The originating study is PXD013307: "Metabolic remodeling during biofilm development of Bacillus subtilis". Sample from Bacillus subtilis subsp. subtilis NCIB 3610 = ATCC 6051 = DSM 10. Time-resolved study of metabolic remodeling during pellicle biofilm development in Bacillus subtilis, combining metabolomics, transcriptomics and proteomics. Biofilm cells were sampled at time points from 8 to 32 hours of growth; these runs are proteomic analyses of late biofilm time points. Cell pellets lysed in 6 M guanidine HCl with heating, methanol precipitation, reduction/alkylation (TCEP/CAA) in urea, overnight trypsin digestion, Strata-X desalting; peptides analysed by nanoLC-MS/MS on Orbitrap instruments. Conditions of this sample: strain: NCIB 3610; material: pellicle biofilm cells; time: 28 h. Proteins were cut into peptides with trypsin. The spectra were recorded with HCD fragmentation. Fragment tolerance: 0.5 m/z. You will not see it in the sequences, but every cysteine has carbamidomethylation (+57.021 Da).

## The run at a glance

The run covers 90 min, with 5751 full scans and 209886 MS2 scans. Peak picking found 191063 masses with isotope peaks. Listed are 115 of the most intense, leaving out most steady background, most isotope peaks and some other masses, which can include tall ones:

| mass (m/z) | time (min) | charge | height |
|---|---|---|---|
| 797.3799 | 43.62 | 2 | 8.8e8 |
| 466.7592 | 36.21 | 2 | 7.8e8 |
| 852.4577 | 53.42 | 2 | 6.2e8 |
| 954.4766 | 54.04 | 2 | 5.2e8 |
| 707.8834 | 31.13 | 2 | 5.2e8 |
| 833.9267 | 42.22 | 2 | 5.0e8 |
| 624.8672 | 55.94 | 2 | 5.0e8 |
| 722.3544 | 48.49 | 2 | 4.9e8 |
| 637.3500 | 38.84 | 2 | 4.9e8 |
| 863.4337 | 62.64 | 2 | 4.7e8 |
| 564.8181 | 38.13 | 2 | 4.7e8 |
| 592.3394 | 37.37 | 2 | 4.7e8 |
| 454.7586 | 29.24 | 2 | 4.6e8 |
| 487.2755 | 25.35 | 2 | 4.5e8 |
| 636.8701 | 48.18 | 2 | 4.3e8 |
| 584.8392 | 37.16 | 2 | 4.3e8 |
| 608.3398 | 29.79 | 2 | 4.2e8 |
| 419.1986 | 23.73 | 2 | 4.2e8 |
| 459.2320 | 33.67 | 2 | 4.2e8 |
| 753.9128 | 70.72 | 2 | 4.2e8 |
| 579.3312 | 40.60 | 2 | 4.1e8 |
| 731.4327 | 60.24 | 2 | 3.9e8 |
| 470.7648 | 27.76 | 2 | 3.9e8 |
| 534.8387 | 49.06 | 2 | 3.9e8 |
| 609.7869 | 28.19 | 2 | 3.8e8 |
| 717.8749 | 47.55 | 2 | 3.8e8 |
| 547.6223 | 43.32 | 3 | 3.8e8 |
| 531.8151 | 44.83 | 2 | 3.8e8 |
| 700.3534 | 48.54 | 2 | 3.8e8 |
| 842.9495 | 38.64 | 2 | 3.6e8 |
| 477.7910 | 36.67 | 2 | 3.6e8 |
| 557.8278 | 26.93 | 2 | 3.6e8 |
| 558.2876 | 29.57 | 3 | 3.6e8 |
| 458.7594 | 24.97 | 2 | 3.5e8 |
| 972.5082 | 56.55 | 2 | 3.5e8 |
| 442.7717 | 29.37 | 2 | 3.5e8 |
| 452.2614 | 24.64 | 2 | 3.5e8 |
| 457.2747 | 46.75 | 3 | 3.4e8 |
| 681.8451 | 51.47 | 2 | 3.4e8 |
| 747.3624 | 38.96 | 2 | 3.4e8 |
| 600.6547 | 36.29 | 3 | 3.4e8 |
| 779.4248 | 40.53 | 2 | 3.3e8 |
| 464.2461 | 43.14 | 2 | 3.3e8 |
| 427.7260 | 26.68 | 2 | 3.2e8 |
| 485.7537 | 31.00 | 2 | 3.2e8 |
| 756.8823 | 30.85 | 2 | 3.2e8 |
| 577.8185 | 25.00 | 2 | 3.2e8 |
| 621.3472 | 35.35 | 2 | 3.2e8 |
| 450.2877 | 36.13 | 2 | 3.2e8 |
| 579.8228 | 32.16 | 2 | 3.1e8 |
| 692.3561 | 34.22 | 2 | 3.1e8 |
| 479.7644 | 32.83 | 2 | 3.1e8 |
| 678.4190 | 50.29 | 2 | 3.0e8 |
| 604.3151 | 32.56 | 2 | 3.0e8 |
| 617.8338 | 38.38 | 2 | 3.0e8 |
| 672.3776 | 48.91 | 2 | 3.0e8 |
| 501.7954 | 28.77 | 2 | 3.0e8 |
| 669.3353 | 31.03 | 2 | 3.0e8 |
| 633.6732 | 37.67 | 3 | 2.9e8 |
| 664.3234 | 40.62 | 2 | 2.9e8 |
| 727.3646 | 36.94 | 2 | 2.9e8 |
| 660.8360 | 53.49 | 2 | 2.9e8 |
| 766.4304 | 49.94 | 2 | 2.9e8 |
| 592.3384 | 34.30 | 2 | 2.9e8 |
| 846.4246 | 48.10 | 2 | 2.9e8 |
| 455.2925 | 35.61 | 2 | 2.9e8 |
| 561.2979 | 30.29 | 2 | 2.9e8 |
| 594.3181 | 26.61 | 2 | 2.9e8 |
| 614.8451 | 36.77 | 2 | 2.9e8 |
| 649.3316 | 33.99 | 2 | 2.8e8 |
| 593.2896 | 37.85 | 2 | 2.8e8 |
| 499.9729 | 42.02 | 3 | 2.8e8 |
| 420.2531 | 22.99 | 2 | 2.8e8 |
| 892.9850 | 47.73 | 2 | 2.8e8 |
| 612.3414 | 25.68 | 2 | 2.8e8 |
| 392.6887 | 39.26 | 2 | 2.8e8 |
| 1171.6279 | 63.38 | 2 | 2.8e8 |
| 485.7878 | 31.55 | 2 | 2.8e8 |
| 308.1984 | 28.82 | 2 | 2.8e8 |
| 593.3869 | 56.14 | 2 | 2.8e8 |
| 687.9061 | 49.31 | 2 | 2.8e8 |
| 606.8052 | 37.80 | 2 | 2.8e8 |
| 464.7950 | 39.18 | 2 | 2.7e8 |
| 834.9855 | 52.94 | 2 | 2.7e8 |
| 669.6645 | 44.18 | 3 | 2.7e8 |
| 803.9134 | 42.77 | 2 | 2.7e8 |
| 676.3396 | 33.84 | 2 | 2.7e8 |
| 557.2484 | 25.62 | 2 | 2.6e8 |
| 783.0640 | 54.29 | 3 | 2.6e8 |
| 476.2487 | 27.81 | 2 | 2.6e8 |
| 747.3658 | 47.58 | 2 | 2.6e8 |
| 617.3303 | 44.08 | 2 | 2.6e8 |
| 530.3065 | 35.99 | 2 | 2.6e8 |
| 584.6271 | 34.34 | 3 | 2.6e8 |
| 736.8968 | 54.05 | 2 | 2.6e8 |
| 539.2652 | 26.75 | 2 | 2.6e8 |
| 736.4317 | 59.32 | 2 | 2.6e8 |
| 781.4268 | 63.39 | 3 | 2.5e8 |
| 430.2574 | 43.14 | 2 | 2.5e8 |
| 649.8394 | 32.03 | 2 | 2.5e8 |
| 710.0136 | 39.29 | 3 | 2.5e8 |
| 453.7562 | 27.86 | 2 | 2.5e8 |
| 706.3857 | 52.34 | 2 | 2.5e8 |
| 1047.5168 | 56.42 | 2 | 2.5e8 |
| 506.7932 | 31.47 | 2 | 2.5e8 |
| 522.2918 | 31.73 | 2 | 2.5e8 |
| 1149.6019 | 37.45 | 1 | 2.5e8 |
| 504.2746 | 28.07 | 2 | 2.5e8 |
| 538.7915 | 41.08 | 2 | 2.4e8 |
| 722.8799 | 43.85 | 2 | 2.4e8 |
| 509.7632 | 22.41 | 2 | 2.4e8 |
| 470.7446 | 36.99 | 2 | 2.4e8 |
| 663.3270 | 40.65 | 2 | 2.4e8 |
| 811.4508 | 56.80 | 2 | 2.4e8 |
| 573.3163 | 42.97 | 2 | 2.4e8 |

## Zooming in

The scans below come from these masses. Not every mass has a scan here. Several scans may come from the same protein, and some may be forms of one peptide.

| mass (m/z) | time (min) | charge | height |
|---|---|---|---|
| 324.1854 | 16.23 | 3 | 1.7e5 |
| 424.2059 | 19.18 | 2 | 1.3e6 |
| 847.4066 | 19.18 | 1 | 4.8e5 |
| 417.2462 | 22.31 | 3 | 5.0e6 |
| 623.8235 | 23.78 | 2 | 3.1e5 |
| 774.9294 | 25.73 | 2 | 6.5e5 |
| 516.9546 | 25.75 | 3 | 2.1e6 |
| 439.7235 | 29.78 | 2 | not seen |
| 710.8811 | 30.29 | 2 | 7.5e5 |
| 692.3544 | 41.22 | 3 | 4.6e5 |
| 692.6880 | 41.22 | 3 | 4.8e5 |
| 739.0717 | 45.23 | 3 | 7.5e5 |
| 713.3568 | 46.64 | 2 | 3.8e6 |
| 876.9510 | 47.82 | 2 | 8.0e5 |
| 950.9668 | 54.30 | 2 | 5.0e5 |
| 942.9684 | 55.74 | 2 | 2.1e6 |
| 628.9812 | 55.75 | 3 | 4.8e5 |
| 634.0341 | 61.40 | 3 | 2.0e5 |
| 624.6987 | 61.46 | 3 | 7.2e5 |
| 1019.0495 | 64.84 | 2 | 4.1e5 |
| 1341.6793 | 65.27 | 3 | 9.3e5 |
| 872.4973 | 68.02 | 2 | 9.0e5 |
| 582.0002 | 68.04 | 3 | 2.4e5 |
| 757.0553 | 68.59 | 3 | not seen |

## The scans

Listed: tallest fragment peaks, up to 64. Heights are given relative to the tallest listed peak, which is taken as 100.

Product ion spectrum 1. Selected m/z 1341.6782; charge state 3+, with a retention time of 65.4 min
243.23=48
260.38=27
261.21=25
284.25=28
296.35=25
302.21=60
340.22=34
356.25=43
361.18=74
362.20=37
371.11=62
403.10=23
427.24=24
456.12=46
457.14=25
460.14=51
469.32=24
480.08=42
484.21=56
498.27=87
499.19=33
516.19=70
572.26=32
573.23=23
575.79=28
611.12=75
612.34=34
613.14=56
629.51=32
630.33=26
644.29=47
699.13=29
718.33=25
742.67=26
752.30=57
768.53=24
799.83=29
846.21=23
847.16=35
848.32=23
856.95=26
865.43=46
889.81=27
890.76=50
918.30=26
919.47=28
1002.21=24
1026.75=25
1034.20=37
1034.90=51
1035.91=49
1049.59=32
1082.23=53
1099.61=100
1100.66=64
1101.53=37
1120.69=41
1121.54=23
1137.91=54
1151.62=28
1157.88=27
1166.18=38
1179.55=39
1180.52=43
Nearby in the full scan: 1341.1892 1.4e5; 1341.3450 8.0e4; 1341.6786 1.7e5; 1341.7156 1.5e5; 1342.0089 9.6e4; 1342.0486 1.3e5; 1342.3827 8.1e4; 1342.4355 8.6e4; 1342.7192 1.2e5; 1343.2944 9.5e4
First choice: none found

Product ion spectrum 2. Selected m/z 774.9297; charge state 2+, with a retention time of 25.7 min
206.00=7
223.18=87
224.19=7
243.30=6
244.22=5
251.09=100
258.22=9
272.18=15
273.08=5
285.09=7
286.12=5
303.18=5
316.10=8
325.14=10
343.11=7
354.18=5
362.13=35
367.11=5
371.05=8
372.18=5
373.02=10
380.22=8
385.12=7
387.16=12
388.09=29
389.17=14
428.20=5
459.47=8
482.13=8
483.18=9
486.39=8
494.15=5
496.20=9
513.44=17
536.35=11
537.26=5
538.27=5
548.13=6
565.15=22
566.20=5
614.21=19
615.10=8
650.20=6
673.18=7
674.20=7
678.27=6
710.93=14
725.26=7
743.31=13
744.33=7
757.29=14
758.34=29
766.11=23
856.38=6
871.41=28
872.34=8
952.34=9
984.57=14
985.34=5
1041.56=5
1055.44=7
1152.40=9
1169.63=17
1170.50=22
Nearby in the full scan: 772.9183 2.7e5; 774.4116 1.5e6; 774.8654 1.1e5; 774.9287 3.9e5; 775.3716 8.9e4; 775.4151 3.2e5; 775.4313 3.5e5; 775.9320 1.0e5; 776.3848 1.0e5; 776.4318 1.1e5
First choice: HLENAIQETPLRK
Probability: 0.99
Explained peaks: 251.09 is b2, 223.18 is a2, 362.13 is b3-H2O, 871.41 is y7, 766.11 is precursor-H2O++, 565.15 is b5, 614.21 is y5, 1169.63 is y10, 513.44 is y4, 984.57 is y8, 743.31 is y6, 496.20 is y4-NH3, 380.22 is b3, 615.10 is y5 isotope, 872.34 is y7 isotope, 1055.44 is y9, 725.26 is y6-H2O, 744.33 is y6 isotope, 285.09 is y2-H2O, 548.13 is b5-NH3, 678.27 is b6, 566.20 is b5 isotope, 303.18 is y2, 494.15 is b4

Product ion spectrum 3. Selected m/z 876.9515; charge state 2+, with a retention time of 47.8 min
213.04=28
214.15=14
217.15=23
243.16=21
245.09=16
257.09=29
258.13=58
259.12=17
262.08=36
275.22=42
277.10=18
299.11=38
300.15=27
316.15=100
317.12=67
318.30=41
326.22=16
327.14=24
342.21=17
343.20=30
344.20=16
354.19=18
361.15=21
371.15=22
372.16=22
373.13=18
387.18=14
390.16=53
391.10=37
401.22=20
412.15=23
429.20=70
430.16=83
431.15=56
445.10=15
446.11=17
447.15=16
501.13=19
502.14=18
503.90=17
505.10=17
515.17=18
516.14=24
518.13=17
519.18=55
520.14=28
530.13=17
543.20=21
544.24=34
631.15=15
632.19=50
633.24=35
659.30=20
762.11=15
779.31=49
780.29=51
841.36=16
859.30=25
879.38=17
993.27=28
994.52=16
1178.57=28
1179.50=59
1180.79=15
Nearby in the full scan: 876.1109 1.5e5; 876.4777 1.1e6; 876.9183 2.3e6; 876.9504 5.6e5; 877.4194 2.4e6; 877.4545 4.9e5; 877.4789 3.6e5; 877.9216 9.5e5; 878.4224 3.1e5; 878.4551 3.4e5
First choice: IVSFGASSGDNLSFPVR
Probability: 0.90
Explained peaks: 429.20 is b4-H2O, 257.09 is y2-NH3, 1178.57 is y11, 213.04 is b2, 371.15 is y3, 354.19 is y3-NH3, 518.13 is y4

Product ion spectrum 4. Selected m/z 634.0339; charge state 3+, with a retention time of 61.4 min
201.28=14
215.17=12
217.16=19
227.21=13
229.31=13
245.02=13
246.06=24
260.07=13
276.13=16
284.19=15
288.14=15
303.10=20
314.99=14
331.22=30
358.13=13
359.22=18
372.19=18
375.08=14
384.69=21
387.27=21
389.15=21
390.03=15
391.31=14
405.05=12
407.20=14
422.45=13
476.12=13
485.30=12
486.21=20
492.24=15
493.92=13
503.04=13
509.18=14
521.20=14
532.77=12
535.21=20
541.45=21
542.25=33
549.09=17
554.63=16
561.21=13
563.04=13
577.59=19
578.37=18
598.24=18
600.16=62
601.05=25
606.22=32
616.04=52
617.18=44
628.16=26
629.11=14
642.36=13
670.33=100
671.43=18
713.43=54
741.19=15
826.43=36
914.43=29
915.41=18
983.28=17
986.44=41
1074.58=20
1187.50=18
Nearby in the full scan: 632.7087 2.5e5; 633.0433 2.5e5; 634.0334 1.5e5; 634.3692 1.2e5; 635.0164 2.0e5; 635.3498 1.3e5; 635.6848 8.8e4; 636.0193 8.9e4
First choice: RILTGEPFCLINVVLR
Probability: 0.99
Explained peaks: 670.33 is b6, 600.16 is y5, 713.43 is y6, 616.04 is y10++, 986.44 is y8, 826.43 is y7, 914.43 is b8, 628.16 is precursor-H2O+++, 601.05 is y5 isotope, 387.27 is y3, 541.45 is b5, 1074.58 is b9, 486.21 is y4, 915.41 is b8 isotope, 1187.50 is b10, 671.43 is b6 isotope, 288.14 is y2, 493.92 is y8++

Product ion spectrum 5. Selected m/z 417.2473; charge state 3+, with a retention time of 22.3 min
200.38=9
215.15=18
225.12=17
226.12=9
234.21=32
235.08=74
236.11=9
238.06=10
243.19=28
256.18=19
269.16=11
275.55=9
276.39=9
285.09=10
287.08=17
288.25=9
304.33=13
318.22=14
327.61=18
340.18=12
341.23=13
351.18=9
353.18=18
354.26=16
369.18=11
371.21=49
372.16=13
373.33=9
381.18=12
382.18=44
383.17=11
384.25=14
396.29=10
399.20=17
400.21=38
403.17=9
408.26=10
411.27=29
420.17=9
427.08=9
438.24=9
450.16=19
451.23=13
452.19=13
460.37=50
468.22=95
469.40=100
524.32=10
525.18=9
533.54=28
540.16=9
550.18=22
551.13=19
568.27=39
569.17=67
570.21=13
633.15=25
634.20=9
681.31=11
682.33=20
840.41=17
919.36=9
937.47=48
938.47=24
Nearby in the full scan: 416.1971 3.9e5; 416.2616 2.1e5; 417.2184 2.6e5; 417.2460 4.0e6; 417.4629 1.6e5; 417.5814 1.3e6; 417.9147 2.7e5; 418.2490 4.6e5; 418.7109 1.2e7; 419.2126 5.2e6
First choice: IRAARNPQAPR
Probability: 0.90
Explained peaks: 569.17 is y10++, 568.27 is y5 or b5, 682.33 is y6 or b6, 341.23 is b3, 285.09 is y5++ or b5++

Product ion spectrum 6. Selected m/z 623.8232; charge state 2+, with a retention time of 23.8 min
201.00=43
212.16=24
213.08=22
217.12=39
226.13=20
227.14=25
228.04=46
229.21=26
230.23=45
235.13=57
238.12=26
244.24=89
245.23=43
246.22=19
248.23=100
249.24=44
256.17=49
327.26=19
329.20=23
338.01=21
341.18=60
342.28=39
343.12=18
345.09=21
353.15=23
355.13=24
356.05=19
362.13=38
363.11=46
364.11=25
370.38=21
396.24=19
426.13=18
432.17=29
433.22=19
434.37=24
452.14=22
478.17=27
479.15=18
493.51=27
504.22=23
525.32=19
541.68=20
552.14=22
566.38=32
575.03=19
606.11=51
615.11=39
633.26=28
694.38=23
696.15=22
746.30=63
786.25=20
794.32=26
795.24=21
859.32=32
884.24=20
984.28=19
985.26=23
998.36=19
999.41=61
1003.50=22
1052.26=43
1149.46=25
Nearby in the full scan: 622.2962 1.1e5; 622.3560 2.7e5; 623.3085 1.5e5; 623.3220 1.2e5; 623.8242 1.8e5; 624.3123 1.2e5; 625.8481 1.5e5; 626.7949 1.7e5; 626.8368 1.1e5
First choice: AASSAILENSQR
Probability: 0.90
Explained peaks: 746.30 is y6, 230.23 is b3, 615.11 is precursor-H2O++, 859.32 is y7, 633.26 is y5, 212.16 is b3-H2O, 504.22 is y4

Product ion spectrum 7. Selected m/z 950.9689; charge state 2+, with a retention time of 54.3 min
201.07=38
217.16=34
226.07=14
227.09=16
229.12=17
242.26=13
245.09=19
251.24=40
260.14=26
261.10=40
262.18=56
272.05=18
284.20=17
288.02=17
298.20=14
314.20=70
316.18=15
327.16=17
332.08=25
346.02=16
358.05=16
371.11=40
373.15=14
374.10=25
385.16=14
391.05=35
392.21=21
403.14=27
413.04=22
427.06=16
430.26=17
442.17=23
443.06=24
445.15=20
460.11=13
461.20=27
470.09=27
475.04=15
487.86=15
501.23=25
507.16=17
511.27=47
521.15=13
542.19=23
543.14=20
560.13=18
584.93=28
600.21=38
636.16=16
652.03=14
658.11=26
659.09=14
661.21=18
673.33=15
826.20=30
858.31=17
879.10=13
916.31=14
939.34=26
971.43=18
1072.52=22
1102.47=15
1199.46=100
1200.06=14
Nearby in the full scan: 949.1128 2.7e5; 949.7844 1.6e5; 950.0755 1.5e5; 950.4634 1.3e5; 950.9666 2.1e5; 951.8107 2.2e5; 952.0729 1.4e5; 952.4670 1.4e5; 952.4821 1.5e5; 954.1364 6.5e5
First choice: M(ox)NETSSYTIEEVAGLLK
Probability: 0.99
Explained peaks: 262.18 is b2, 600.21 is y6, 391.05 is b3, 260.14 is y2, 374.10 is b3-NH3, 501.23 is y5, 1072.52 is y10, 245.09 is b2-NH3, 971.43 is y9, 430.26 is y4, 858.31 is y8, 475.04 is b4-NH3, 373.15 is y3

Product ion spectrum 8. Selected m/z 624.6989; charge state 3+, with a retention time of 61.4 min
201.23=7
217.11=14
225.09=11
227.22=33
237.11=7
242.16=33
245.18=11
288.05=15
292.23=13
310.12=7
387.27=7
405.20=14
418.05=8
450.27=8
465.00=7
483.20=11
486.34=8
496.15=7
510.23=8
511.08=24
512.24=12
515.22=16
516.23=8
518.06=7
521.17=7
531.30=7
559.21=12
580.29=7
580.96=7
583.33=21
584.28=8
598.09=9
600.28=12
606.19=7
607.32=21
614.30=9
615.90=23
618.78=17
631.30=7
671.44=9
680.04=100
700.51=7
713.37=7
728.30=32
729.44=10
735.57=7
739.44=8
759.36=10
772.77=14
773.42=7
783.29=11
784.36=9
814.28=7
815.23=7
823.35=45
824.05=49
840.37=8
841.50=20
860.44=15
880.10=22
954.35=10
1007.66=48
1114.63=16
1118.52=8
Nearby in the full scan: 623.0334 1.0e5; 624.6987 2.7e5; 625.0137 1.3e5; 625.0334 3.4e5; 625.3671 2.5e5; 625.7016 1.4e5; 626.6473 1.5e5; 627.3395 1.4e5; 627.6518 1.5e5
First choice: ILTGEPFCLINVVLRK
Probability: 0.99
Explained peaks: 680.04 is y11++, 823.35 is y14++, 227.22 is b2, 728.30 is y6, 880.10 is y15++, 583.33 is a6, 841.50 is y7, 618.78 is precursor-H2O+++, 515.22 is y4, 1114.63 is y9, 772.77 is y13++, 729.44 is y6 isotope, 614.30 is y5, 735.57 is y12-H2O++, 310.12 is b3-H2O, 631.30 is y10++, 496.15 is b5-H2O

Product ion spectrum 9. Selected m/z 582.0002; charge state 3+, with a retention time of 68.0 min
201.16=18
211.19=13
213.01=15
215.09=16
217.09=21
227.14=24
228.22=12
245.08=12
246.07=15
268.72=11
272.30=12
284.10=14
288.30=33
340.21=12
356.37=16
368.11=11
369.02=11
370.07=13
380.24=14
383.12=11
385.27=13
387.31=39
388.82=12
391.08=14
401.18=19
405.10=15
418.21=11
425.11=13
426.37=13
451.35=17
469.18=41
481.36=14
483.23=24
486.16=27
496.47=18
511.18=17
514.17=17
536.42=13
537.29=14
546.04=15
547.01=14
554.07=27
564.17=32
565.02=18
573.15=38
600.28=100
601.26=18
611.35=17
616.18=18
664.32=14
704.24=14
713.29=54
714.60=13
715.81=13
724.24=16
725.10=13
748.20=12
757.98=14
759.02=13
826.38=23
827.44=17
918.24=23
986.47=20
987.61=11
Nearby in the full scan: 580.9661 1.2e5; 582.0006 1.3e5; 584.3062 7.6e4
Relative to scan 8, the neutral mass is about 128.10 Da lighter. Shared peaks include that scan's b2. Moved by the same mass: scan 8's y4 to 387.31 (y3 here), y5 to 486.16 (y4 here), y6 to 600.28 (y5 here), y7 to 713.29 (y6 here), y9 to 986.47 (y8 here).
First choice: ILTGEPFCLINVVLR
Probability: 0.99
Explained peaks: 600.28 is y5, 713.29 is y6, 469.18 is y4-NH3, 387.31 is y3, 573.15 is b10++, 288.30 is y2, 486.16 is y4, 227.14 is b2, 918.24 is b8, 826.38 is y7, 986.47 is y8, 601.26 is y5 isotope, 514.17 is b5, 611.35 is b6, 385.27 is b4, 987.61 is y8 isotope

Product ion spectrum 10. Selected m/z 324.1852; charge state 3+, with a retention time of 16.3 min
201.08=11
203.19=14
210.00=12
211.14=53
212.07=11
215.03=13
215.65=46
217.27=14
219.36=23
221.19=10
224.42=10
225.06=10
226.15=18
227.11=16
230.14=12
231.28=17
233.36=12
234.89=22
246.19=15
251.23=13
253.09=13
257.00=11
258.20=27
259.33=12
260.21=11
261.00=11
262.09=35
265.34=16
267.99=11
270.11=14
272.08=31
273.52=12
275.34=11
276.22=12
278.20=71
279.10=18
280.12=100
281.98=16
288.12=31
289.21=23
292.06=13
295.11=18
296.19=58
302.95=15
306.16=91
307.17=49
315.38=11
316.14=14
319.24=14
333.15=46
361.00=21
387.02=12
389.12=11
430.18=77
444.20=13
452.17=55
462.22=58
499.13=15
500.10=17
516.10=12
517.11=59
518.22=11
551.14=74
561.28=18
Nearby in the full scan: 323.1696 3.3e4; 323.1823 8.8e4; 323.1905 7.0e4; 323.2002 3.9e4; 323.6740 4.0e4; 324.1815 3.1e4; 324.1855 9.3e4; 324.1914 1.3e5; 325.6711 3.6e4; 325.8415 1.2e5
First choice: not identified

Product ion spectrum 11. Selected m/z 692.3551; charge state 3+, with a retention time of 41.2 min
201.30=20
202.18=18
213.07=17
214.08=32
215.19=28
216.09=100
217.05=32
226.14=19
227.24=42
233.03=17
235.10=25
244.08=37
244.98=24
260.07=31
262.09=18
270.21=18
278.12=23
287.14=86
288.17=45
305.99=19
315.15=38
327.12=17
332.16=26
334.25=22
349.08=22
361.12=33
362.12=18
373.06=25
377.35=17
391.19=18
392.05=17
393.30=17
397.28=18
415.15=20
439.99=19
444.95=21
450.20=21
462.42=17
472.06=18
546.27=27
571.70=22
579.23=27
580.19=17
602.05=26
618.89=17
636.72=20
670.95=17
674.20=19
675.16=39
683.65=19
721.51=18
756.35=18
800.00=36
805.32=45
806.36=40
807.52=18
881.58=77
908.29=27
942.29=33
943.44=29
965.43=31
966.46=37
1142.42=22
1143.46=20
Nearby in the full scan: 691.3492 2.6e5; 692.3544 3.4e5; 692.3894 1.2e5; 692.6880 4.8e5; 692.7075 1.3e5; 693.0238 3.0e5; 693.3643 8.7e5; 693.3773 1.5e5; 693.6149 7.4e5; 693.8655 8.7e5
First choice: TGGVYGGVLEAEHPEYGVLK
Probability: 0.90
Explained peaks: 216.09 is b3, 805.32 is y7, 315.15 is b4, 942.29 is y8, 965.43 is b19++, 260.07 is y2, 579.23 is y5, 908.29 is b18++, 571.70 is y10++, 1142.42 is y10, 636.72 is y11++, 1143.46 is y10 isotope, 462.42 is y12+++

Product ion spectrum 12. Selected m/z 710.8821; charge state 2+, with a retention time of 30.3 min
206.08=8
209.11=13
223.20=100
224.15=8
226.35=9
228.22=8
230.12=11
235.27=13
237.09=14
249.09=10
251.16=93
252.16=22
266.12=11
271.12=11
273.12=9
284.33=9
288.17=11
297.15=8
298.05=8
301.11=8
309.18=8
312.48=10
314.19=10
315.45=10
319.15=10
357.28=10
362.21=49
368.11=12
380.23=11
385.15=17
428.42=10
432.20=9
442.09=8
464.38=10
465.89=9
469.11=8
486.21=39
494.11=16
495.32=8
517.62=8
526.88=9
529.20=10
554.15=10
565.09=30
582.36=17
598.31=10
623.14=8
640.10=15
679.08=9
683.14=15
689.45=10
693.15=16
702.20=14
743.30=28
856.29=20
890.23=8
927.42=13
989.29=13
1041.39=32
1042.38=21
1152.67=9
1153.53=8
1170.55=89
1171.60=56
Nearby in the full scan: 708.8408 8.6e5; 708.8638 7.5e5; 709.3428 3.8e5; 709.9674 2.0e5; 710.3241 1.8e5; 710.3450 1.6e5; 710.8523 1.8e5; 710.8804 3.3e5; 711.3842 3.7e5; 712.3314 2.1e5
Against scan 2, this peptide measures about 128.10 Da lighter. Recurring here: scan 2's b2, b3, b4 and b5. Moved by the same mass: that scan's y4 to 385.15 (y3 here), y5 to 486.21 (y4 here), y7 to 743.30 (y6 here), y8 to 856.29 (y7 here), y9 to 927.42 (y8 here).
First choice: HLENAIQETPLR
Probability: 0.99
Explained peaks: 223.20 is a2, 251.16 is b2, 1170.55 is y10, 1171.60 is y10 isotope, 362.21 is b3-H2O, 486.21 is y4, 1041.39 is y9, 565.09 is b5, 743.30 is y6, 1042.38 is y9 isotope, 856.29 is y7, 385.15 is y3, 494.11 is b4, 927.42 is y8, 368.11 is y3-NH3, 271.12 is y2-NH3, 380.23 is b3, 288.17 is y2, 464.38 is y8++, 469.11 is y4-NH3

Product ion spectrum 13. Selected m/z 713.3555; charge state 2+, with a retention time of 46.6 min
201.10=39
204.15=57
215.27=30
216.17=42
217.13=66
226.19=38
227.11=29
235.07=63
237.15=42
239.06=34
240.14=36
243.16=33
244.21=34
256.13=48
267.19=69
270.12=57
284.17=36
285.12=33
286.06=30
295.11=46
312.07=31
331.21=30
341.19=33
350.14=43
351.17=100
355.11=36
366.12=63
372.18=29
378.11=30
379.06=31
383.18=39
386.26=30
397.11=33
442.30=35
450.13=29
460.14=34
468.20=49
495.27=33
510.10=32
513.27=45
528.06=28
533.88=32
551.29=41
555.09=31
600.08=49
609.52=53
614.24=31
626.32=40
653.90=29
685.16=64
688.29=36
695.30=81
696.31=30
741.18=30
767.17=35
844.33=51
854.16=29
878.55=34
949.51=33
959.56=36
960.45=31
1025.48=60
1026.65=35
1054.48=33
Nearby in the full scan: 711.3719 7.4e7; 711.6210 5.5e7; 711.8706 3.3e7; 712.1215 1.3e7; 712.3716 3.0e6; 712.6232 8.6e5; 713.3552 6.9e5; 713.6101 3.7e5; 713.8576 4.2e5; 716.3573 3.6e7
First choice: GSLNSLIDMYQGK
Probability: 0.98
Explained peaks: 204.15 is y2, 626.32 is y5, 240.14 is b3-H2O, 495.27 is y4, 1054.48 is y9, 741.18 is y6, 372.18 is b4, 854.16 is y7, 528.06 is y9++

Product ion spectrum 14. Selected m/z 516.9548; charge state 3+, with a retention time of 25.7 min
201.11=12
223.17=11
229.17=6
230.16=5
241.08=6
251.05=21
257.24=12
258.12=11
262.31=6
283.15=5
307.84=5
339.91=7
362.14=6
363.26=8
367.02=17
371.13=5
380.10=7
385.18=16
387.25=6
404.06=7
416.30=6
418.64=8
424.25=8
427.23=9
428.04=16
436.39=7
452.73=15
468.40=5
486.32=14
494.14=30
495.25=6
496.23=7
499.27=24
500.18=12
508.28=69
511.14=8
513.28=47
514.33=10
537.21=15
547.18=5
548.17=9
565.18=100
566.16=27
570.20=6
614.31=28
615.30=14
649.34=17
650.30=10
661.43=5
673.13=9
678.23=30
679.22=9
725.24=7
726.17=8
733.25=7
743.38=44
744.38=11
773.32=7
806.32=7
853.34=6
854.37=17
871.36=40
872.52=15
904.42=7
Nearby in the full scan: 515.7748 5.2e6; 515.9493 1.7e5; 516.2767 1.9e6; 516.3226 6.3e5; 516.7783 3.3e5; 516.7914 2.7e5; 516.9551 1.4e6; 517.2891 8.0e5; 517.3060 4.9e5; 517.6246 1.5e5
Same neutral mass as scan 2, in a different charge state and at about the same time. Shared peaks include scan 2's b3, b4, b5, b6, y4, y5, y6 and y7.
First choice: HLENAIQETPLRK
Probability: 0.99
Explained peaks: 565.18 is b5, 513.28 is y4, 743.38 is y6, 871.36 is y7, 678.23 is b6, 494.14 is b4, 614.31 is y5, 566.16 is b5 isotope, 251.05 is b2, 854.37 is y7-NH3, 537.21 is a5, 872.52 is y7 isotope, 615.30 is y5 isotope, 257.24 is y4++, 223.17 is a2, 744.38 is y6 isotope, 514.33 is y4 isotope, 679.22 is b6 isotope, 548.17 is b5-NH3, 511.14 is precursor-H2O+++, 363.26 is y6-H2O++, 806.32 is b7, 380.10 is b3, 436.39 is y7++, 496.23 is y4-NH3, 416.30 is y3, 362.14 is b3-H2O, 283.15 is b5++, 547.18 is b5-H2O

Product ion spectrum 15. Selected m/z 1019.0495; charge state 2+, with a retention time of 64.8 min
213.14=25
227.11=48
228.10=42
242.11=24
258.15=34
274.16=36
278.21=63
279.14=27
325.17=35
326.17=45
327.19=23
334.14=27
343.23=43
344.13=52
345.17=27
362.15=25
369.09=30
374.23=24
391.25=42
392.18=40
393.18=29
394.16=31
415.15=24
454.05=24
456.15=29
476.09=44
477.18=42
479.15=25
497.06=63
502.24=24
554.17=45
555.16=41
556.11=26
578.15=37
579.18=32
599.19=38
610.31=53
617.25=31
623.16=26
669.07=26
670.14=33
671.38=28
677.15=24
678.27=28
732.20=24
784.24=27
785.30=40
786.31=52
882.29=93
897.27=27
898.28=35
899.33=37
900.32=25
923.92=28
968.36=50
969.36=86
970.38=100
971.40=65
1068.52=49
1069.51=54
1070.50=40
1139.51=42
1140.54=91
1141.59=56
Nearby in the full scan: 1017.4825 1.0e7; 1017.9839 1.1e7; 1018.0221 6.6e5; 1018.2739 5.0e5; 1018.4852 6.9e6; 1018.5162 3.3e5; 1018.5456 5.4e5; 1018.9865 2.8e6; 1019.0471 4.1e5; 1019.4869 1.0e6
First choice: no confident match

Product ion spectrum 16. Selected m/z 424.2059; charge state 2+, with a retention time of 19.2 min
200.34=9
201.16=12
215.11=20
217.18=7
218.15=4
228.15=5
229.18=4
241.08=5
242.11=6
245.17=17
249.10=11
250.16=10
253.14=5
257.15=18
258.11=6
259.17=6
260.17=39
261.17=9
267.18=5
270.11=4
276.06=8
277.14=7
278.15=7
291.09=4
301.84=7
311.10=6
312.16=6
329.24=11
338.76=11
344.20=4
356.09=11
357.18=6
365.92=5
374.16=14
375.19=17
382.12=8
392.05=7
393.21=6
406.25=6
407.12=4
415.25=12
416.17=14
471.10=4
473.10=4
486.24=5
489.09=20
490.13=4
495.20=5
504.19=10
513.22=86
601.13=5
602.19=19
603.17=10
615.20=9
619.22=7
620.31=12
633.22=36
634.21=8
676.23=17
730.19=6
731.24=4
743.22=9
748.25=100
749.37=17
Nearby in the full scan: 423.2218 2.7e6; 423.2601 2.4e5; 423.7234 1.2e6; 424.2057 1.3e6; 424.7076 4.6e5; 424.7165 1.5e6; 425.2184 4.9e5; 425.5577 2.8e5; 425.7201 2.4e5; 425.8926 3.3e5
First choice: VDEEDLK
Probability: 0.99
Explained peaks: 748.25 is y6, 260.17 is y2, 633.22 is y5, 215.11 is b2, 375.19 is y3, 749.37 is y6 isotope, 415.25 is precursor-H2O++, 504.19 is y4, 634.21 is y5 isotope, 242.11 is y2-H2O, 730.19 is y6-H2O, 486.24 is y4-H2O, 344.20 is b3, 473.10 is b4

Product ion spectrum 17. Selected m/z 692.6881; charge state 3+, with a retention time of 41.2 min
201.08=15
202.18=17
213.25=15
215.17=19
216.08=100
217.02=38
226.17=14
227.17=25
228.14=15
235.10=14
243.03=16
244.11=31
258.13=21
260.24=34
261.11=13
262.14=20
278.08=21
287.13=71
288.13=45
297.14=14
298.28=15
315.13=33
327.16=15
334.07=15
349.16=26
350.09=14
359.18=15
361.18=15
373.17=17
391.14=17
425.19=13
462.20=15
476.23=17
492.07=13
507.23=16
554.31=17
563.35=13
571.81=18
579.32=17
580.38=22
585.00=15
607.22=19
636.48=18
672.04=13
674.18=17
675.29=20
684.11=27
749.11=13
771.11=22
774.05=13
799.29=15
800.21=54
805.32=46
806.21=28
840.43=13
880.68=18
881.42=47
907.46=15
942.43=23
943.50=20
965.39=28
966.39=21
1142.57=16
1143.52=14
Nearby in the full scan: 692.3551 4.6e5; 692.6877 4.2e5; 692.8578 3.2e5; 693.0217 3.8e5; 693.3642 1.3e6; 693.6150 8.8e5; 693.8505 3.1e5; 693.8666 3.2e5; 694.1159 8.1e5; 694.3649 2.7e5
First choice: TGGVYGGVLEAEHPEYGVLK via the M+1 peak
Probability: 0.99
Explained peaks: 216.08 is b3, 287.13 is a4, 881.42 is y16++, 805.32 is y7, 260.24 is y2, 315.13 is b4, 806.21 is y7 isotope, 942.43 is y8, 771.11 is y14++, 675.29 is b14-H2O++, 636.48 is y11++, 571.81 is y10++, 579.32 is y5, 507.23 is a6, 1142.57 is y10, 359.18 is y3, 1143.52 is y10 isotope, 297.14 is b4-H2O, 749.11 is b15++

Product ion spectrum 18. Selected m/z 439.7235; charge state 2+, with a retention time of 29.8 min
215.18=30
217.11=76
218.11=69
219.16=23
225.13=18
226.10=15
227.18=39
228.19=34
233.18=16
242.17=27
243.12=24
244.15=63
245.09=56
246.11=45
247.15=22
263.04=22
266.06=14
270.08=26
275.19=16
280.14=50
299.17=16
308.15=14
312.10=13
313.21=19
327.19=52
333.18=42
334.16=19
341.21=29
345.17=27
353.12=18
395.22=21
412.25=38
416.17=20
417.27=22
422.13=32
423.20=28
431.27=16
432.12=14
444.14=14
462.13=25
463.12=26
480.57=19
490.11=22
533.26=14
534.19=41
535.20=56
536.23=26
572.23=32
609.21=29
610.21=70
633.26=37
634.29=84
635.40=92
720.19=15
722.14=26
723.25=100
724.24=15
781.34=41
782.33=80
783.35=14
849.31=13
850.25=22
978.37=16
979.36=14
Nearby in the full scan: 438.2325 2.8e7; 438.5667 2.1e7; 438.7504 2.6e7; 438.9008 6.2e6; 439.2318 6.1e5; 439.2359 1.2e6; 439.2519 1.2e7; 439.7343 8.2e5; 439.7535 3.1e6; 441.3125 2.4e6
First choice: unidentified

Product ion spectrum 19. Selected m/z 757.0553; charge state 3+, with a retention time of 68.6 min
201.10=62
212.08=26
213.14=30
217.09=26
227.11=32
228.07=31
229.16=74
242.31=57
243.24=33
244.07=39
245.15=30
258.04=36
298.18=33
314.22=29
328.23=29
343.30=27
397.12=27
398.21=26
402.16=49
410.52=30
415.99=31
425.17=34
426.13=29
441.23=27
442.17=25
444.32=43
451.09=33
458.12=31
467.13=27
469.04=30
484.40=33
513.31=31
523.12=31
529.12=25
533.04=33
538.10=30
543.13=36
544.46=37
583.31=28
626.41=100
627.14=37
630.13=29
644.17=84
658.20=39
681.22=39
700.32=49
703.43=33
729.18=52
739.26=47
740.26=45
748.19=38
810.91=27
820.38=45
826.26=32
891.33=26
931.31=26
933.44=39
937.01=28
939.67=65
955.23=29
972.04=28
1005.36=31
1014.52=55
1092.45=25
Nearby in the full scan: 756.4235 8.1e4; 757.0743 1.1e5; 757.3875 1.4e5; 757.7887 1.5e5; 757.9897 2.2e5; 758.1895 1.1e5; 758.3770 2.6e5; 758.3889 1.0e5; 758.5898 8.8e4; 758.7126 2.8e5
First choice: unassigned

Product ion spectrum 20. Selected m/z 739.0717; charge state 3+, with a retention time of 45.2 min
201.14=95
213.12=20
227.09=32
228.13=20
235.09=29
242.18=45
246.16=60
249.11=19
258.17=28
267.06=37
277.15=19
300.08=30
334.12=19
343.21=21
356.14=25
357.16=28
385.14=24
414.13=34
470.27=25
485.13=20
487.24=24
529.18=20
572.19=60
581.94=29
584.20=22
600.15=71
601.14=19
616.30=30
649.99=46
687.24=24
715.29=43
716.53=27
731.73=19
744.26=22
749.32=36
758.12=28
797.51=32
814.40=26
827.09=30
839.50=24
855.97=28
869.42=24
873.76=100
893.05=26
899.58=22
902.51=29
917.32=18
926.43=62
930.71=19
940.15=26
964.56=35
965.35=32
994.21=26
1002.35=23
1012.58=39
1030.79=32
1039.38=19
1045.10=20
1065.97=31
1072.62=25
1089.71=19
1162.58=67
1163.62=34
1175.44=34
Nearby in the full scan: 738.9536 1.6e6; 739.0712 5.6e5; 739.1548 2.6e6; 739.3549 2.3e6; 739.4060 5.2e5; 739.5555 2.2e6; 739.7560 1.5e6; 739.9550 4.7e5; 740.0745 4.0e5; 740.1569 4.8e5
First choice: AGLLGLSVQDVPSTKPGYGEVK
Probability: 0.90
Explained peaks: 1162.58 is y11, 246.16 is y2, 242.18 is b3, 749.32 is y7, 1163.62 is y11 isotope, 581.94 is y11++, 902.51 is y17++, 357.16 is y3-H2O, 1072.62 is y21++, 839.50 is b9

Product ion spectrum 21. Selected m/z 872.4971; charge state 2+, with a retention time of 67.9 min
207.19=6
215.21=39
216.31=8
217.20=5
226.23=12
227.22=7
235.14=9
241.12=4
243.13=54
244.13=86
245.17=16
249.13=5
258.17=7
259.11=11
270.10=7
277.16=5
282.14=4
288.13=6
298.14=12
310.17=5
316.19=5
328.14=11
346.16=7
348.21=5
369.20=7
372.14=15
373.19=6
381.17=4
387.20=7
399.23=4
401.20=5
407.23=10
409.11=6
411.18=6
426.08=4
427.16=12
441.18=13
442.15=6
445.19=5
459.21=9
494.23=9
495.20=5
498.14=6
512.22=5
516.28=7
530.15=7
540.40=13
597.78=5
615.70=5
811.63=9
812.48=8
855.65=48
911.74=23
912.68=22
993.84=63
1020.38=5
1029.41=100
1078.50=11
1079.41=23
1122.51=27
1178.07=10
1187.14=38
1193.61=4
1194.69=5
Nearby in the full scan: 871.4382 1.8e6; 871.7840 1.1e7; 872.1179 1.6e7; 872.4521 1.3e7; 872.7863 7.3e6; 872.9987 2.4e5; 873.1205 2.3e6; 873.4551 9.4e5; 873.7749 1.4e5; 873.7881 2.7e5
Against scan 4, this peptide measures about 156.10 Da lighter. The peaks in common include that scan's y2, y3 and y8++.
First choice: ILTGEPFCLINVVLR
Probability: 0.90
Explained peaks: 328.14 is b3, 494.23 is y8++, 369.20 is y3-H2O, 270.10 is y2-H2O, 387.20 is y3, 288.13 is y2, 310.17 is b3-H2O

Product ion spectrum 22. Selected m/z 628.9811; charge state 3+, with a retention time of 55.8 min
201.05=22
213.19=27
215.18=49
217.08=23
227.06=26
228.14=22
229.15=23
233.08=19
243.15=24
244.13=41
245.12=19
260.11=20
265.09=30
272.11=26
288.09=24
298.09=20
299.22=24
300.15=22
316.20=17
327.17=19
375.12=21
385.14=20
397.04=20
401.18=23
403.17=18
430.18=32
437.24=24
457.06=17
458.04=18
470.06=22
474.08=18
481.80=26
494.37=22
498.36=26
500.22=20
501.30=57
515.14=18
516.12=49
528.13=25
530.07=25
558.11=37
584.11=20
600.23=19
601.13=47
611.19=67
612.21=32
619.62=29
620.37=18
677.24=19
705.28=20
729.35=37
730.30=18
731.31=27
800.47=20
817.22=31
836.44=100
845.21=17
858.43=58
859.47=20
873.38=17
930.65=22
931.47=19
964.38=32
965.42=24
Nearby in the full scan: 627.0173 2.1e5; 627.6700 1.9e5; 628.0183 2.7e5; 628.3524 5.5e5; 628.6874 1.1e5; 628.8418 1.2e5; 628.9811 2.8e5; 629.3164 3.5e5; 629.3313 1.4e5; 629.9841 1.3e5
Against scan 7, this peptide measures about 16.00 Da lighter. Shared peaks include that scan's y2, y4, y5, y6 and y8. Shifted by that mass: scan 7's b3 to 375.12.
First choice: MNETSSYTIEEVAGLLK
Probability: 0.99
Explained peaks: 858.43 is y8, 501.30 is y5, 729.35 is y7, 430.18 is y4, 375.12 is b3, 859.47 is y8 isotope, 260.11 is y2, 705.28 is y13++, 600.23 is y6, 730.30 is y7 isotope, 458.04 is b4-H2O or b8++

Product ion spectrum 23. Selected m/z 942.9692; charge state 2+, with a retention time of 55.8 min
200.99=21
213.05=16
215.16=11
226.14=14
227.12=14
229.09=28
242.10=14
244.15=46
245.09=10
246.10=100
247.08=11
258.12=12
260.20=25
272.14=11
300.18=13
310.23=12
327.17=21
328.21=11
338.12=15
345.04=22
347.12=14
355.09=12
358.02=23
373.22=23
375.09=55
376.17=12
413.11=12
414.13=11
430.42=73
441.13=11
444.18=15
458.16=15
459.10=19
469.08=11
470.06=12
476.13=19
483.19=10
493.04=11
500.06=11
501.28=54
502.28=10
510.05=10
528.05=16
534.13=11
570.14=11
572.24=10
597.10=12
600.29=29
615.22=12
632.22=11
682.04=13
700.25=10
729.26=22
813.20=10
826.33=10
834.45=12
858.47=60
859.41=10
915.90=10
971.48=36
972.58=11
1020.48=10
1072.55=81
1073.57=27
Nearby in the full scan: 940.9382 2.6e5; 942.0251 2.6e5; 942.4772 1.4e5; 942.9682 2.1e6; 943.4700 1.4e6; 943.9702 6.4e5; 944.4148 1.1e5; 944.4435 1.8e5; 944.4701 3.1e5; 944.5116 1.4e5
Same neutral mass as scan 22, in a different charge state and at about the same time. Shared peaks include scan 22's b3, y2, y4, y5, y6, y7 and y8.
First choice: MNETSSYTIEEVAGLLK
Probability: 0.99
Explained peaks: 246.10 is b2, 1072.55 is y10, 430.42 is y4, 858.47 is y8, 375.09 is b3, 501.28 is y5, 971.48 is y9, 600.29 is y6, 229.09 is b2-NH3, 1073.57 is y10 isotope, 260.20 is y2, 358.02 is b3-NH3, 373.22 is y3, 729.26 is y7, 459.10 is b4-NH3, 476.13 is b4, 458.16 is b4-H2O, 242.10 is y2-H2O, 347.12 is a3, 376.17 is b3 isotope, 632.22 is b6-H2O, 972.58 is y9 isotope, 502.28 is y5 isotope, 859.41 is y8 isotope, 813.20 is b7

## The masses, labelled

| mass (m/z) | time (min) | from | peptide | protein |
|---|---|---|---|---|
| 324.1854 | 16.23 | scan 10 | unassigned | - |
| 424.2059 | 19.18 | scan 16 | VDEEDLK | yvgK |
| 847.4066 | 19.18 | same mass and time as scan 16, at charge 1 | VDEEDLK | yvgK |
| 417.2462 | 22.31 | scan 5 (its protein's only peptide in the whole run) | IRAARNPQAPR | urocanate hydratase (A0A0D1JC35) (rests on one peptide) |
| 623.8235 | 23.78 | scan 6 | AASSAILENSQR | sbcE |
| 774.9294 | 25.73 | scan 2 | HLENAIQETPLRK | yvgK |
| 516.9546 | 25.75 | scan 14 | HLENAIQETPLRK | yvgK |
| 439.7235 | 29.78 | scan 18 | unassigned | - |
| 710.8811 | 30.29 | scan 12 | HLENAIQETPLR | yvgK |
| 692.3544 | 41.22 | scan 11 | TGGVYGGVLEAEHPEYGVLK | sbcE |
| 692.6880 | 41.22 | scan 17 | TGGVYGGVLEAEHPEYGVLK via the M+1 peak | sbcE |
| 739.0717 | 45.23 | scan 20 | AGLLGLSVQDVPSTKPGYGEVK | yogA |
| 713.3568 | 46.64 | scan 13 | GSLNSLIDMYQGK | yvgK |
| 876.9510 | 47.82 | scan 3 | IVSFGASSGDNLSFPVR | yogA |
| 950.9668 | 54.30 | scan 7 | M(ox)NETSSYTIEEVAGLLK | yvgK |
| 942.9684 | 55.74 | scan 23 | MNETSSYTIEEVAGLLK | yvgK |
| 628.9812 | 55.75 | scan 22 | MNETSSYTIEEVAGLLK | yvgK |
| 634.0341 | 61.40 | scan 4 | RILTGEPFCLINVVLR | yvgK |
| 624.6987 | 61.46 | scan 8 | ILTGEPFCLINVVLRK | yvgK |
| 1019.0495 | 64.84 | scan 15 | unassigned | - |
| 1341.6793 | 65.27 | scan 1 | unassigned | - |
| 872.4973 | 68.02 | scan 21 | ILTGEPFCLINVVLR | yvgK |
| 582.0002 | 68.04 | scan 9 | ILTGEPFCLINVVLR | yvgK |
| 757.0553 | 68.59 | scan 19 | unassigned | - |

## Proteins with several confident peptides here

- Scans 2, 4, 7, 8, 9, 12, 13, 14, 16, 21, 22 and 23: 8 peptides of Uncharacterized protein YvgK (yvgK, O32207). These scans cover residues 1-17, 43-49, 96-108, 111-123 and 146-162 of its 308 residues.
- Scans 3 and 20: 2 peptides of Uncharacterized zinc-type alcohol dehydrogenase-like protein YogA (yogA, O35017). These scans cover residues 10-31 and 247-263 of its 329 residues.
- Scans 6, 11 and 17: 2 peptides of DNA repair/recombination ATPase SbcE (sbcE, A0AC61YWV2). These scans cover residues 64-83 and 415-426 of its 963 residues.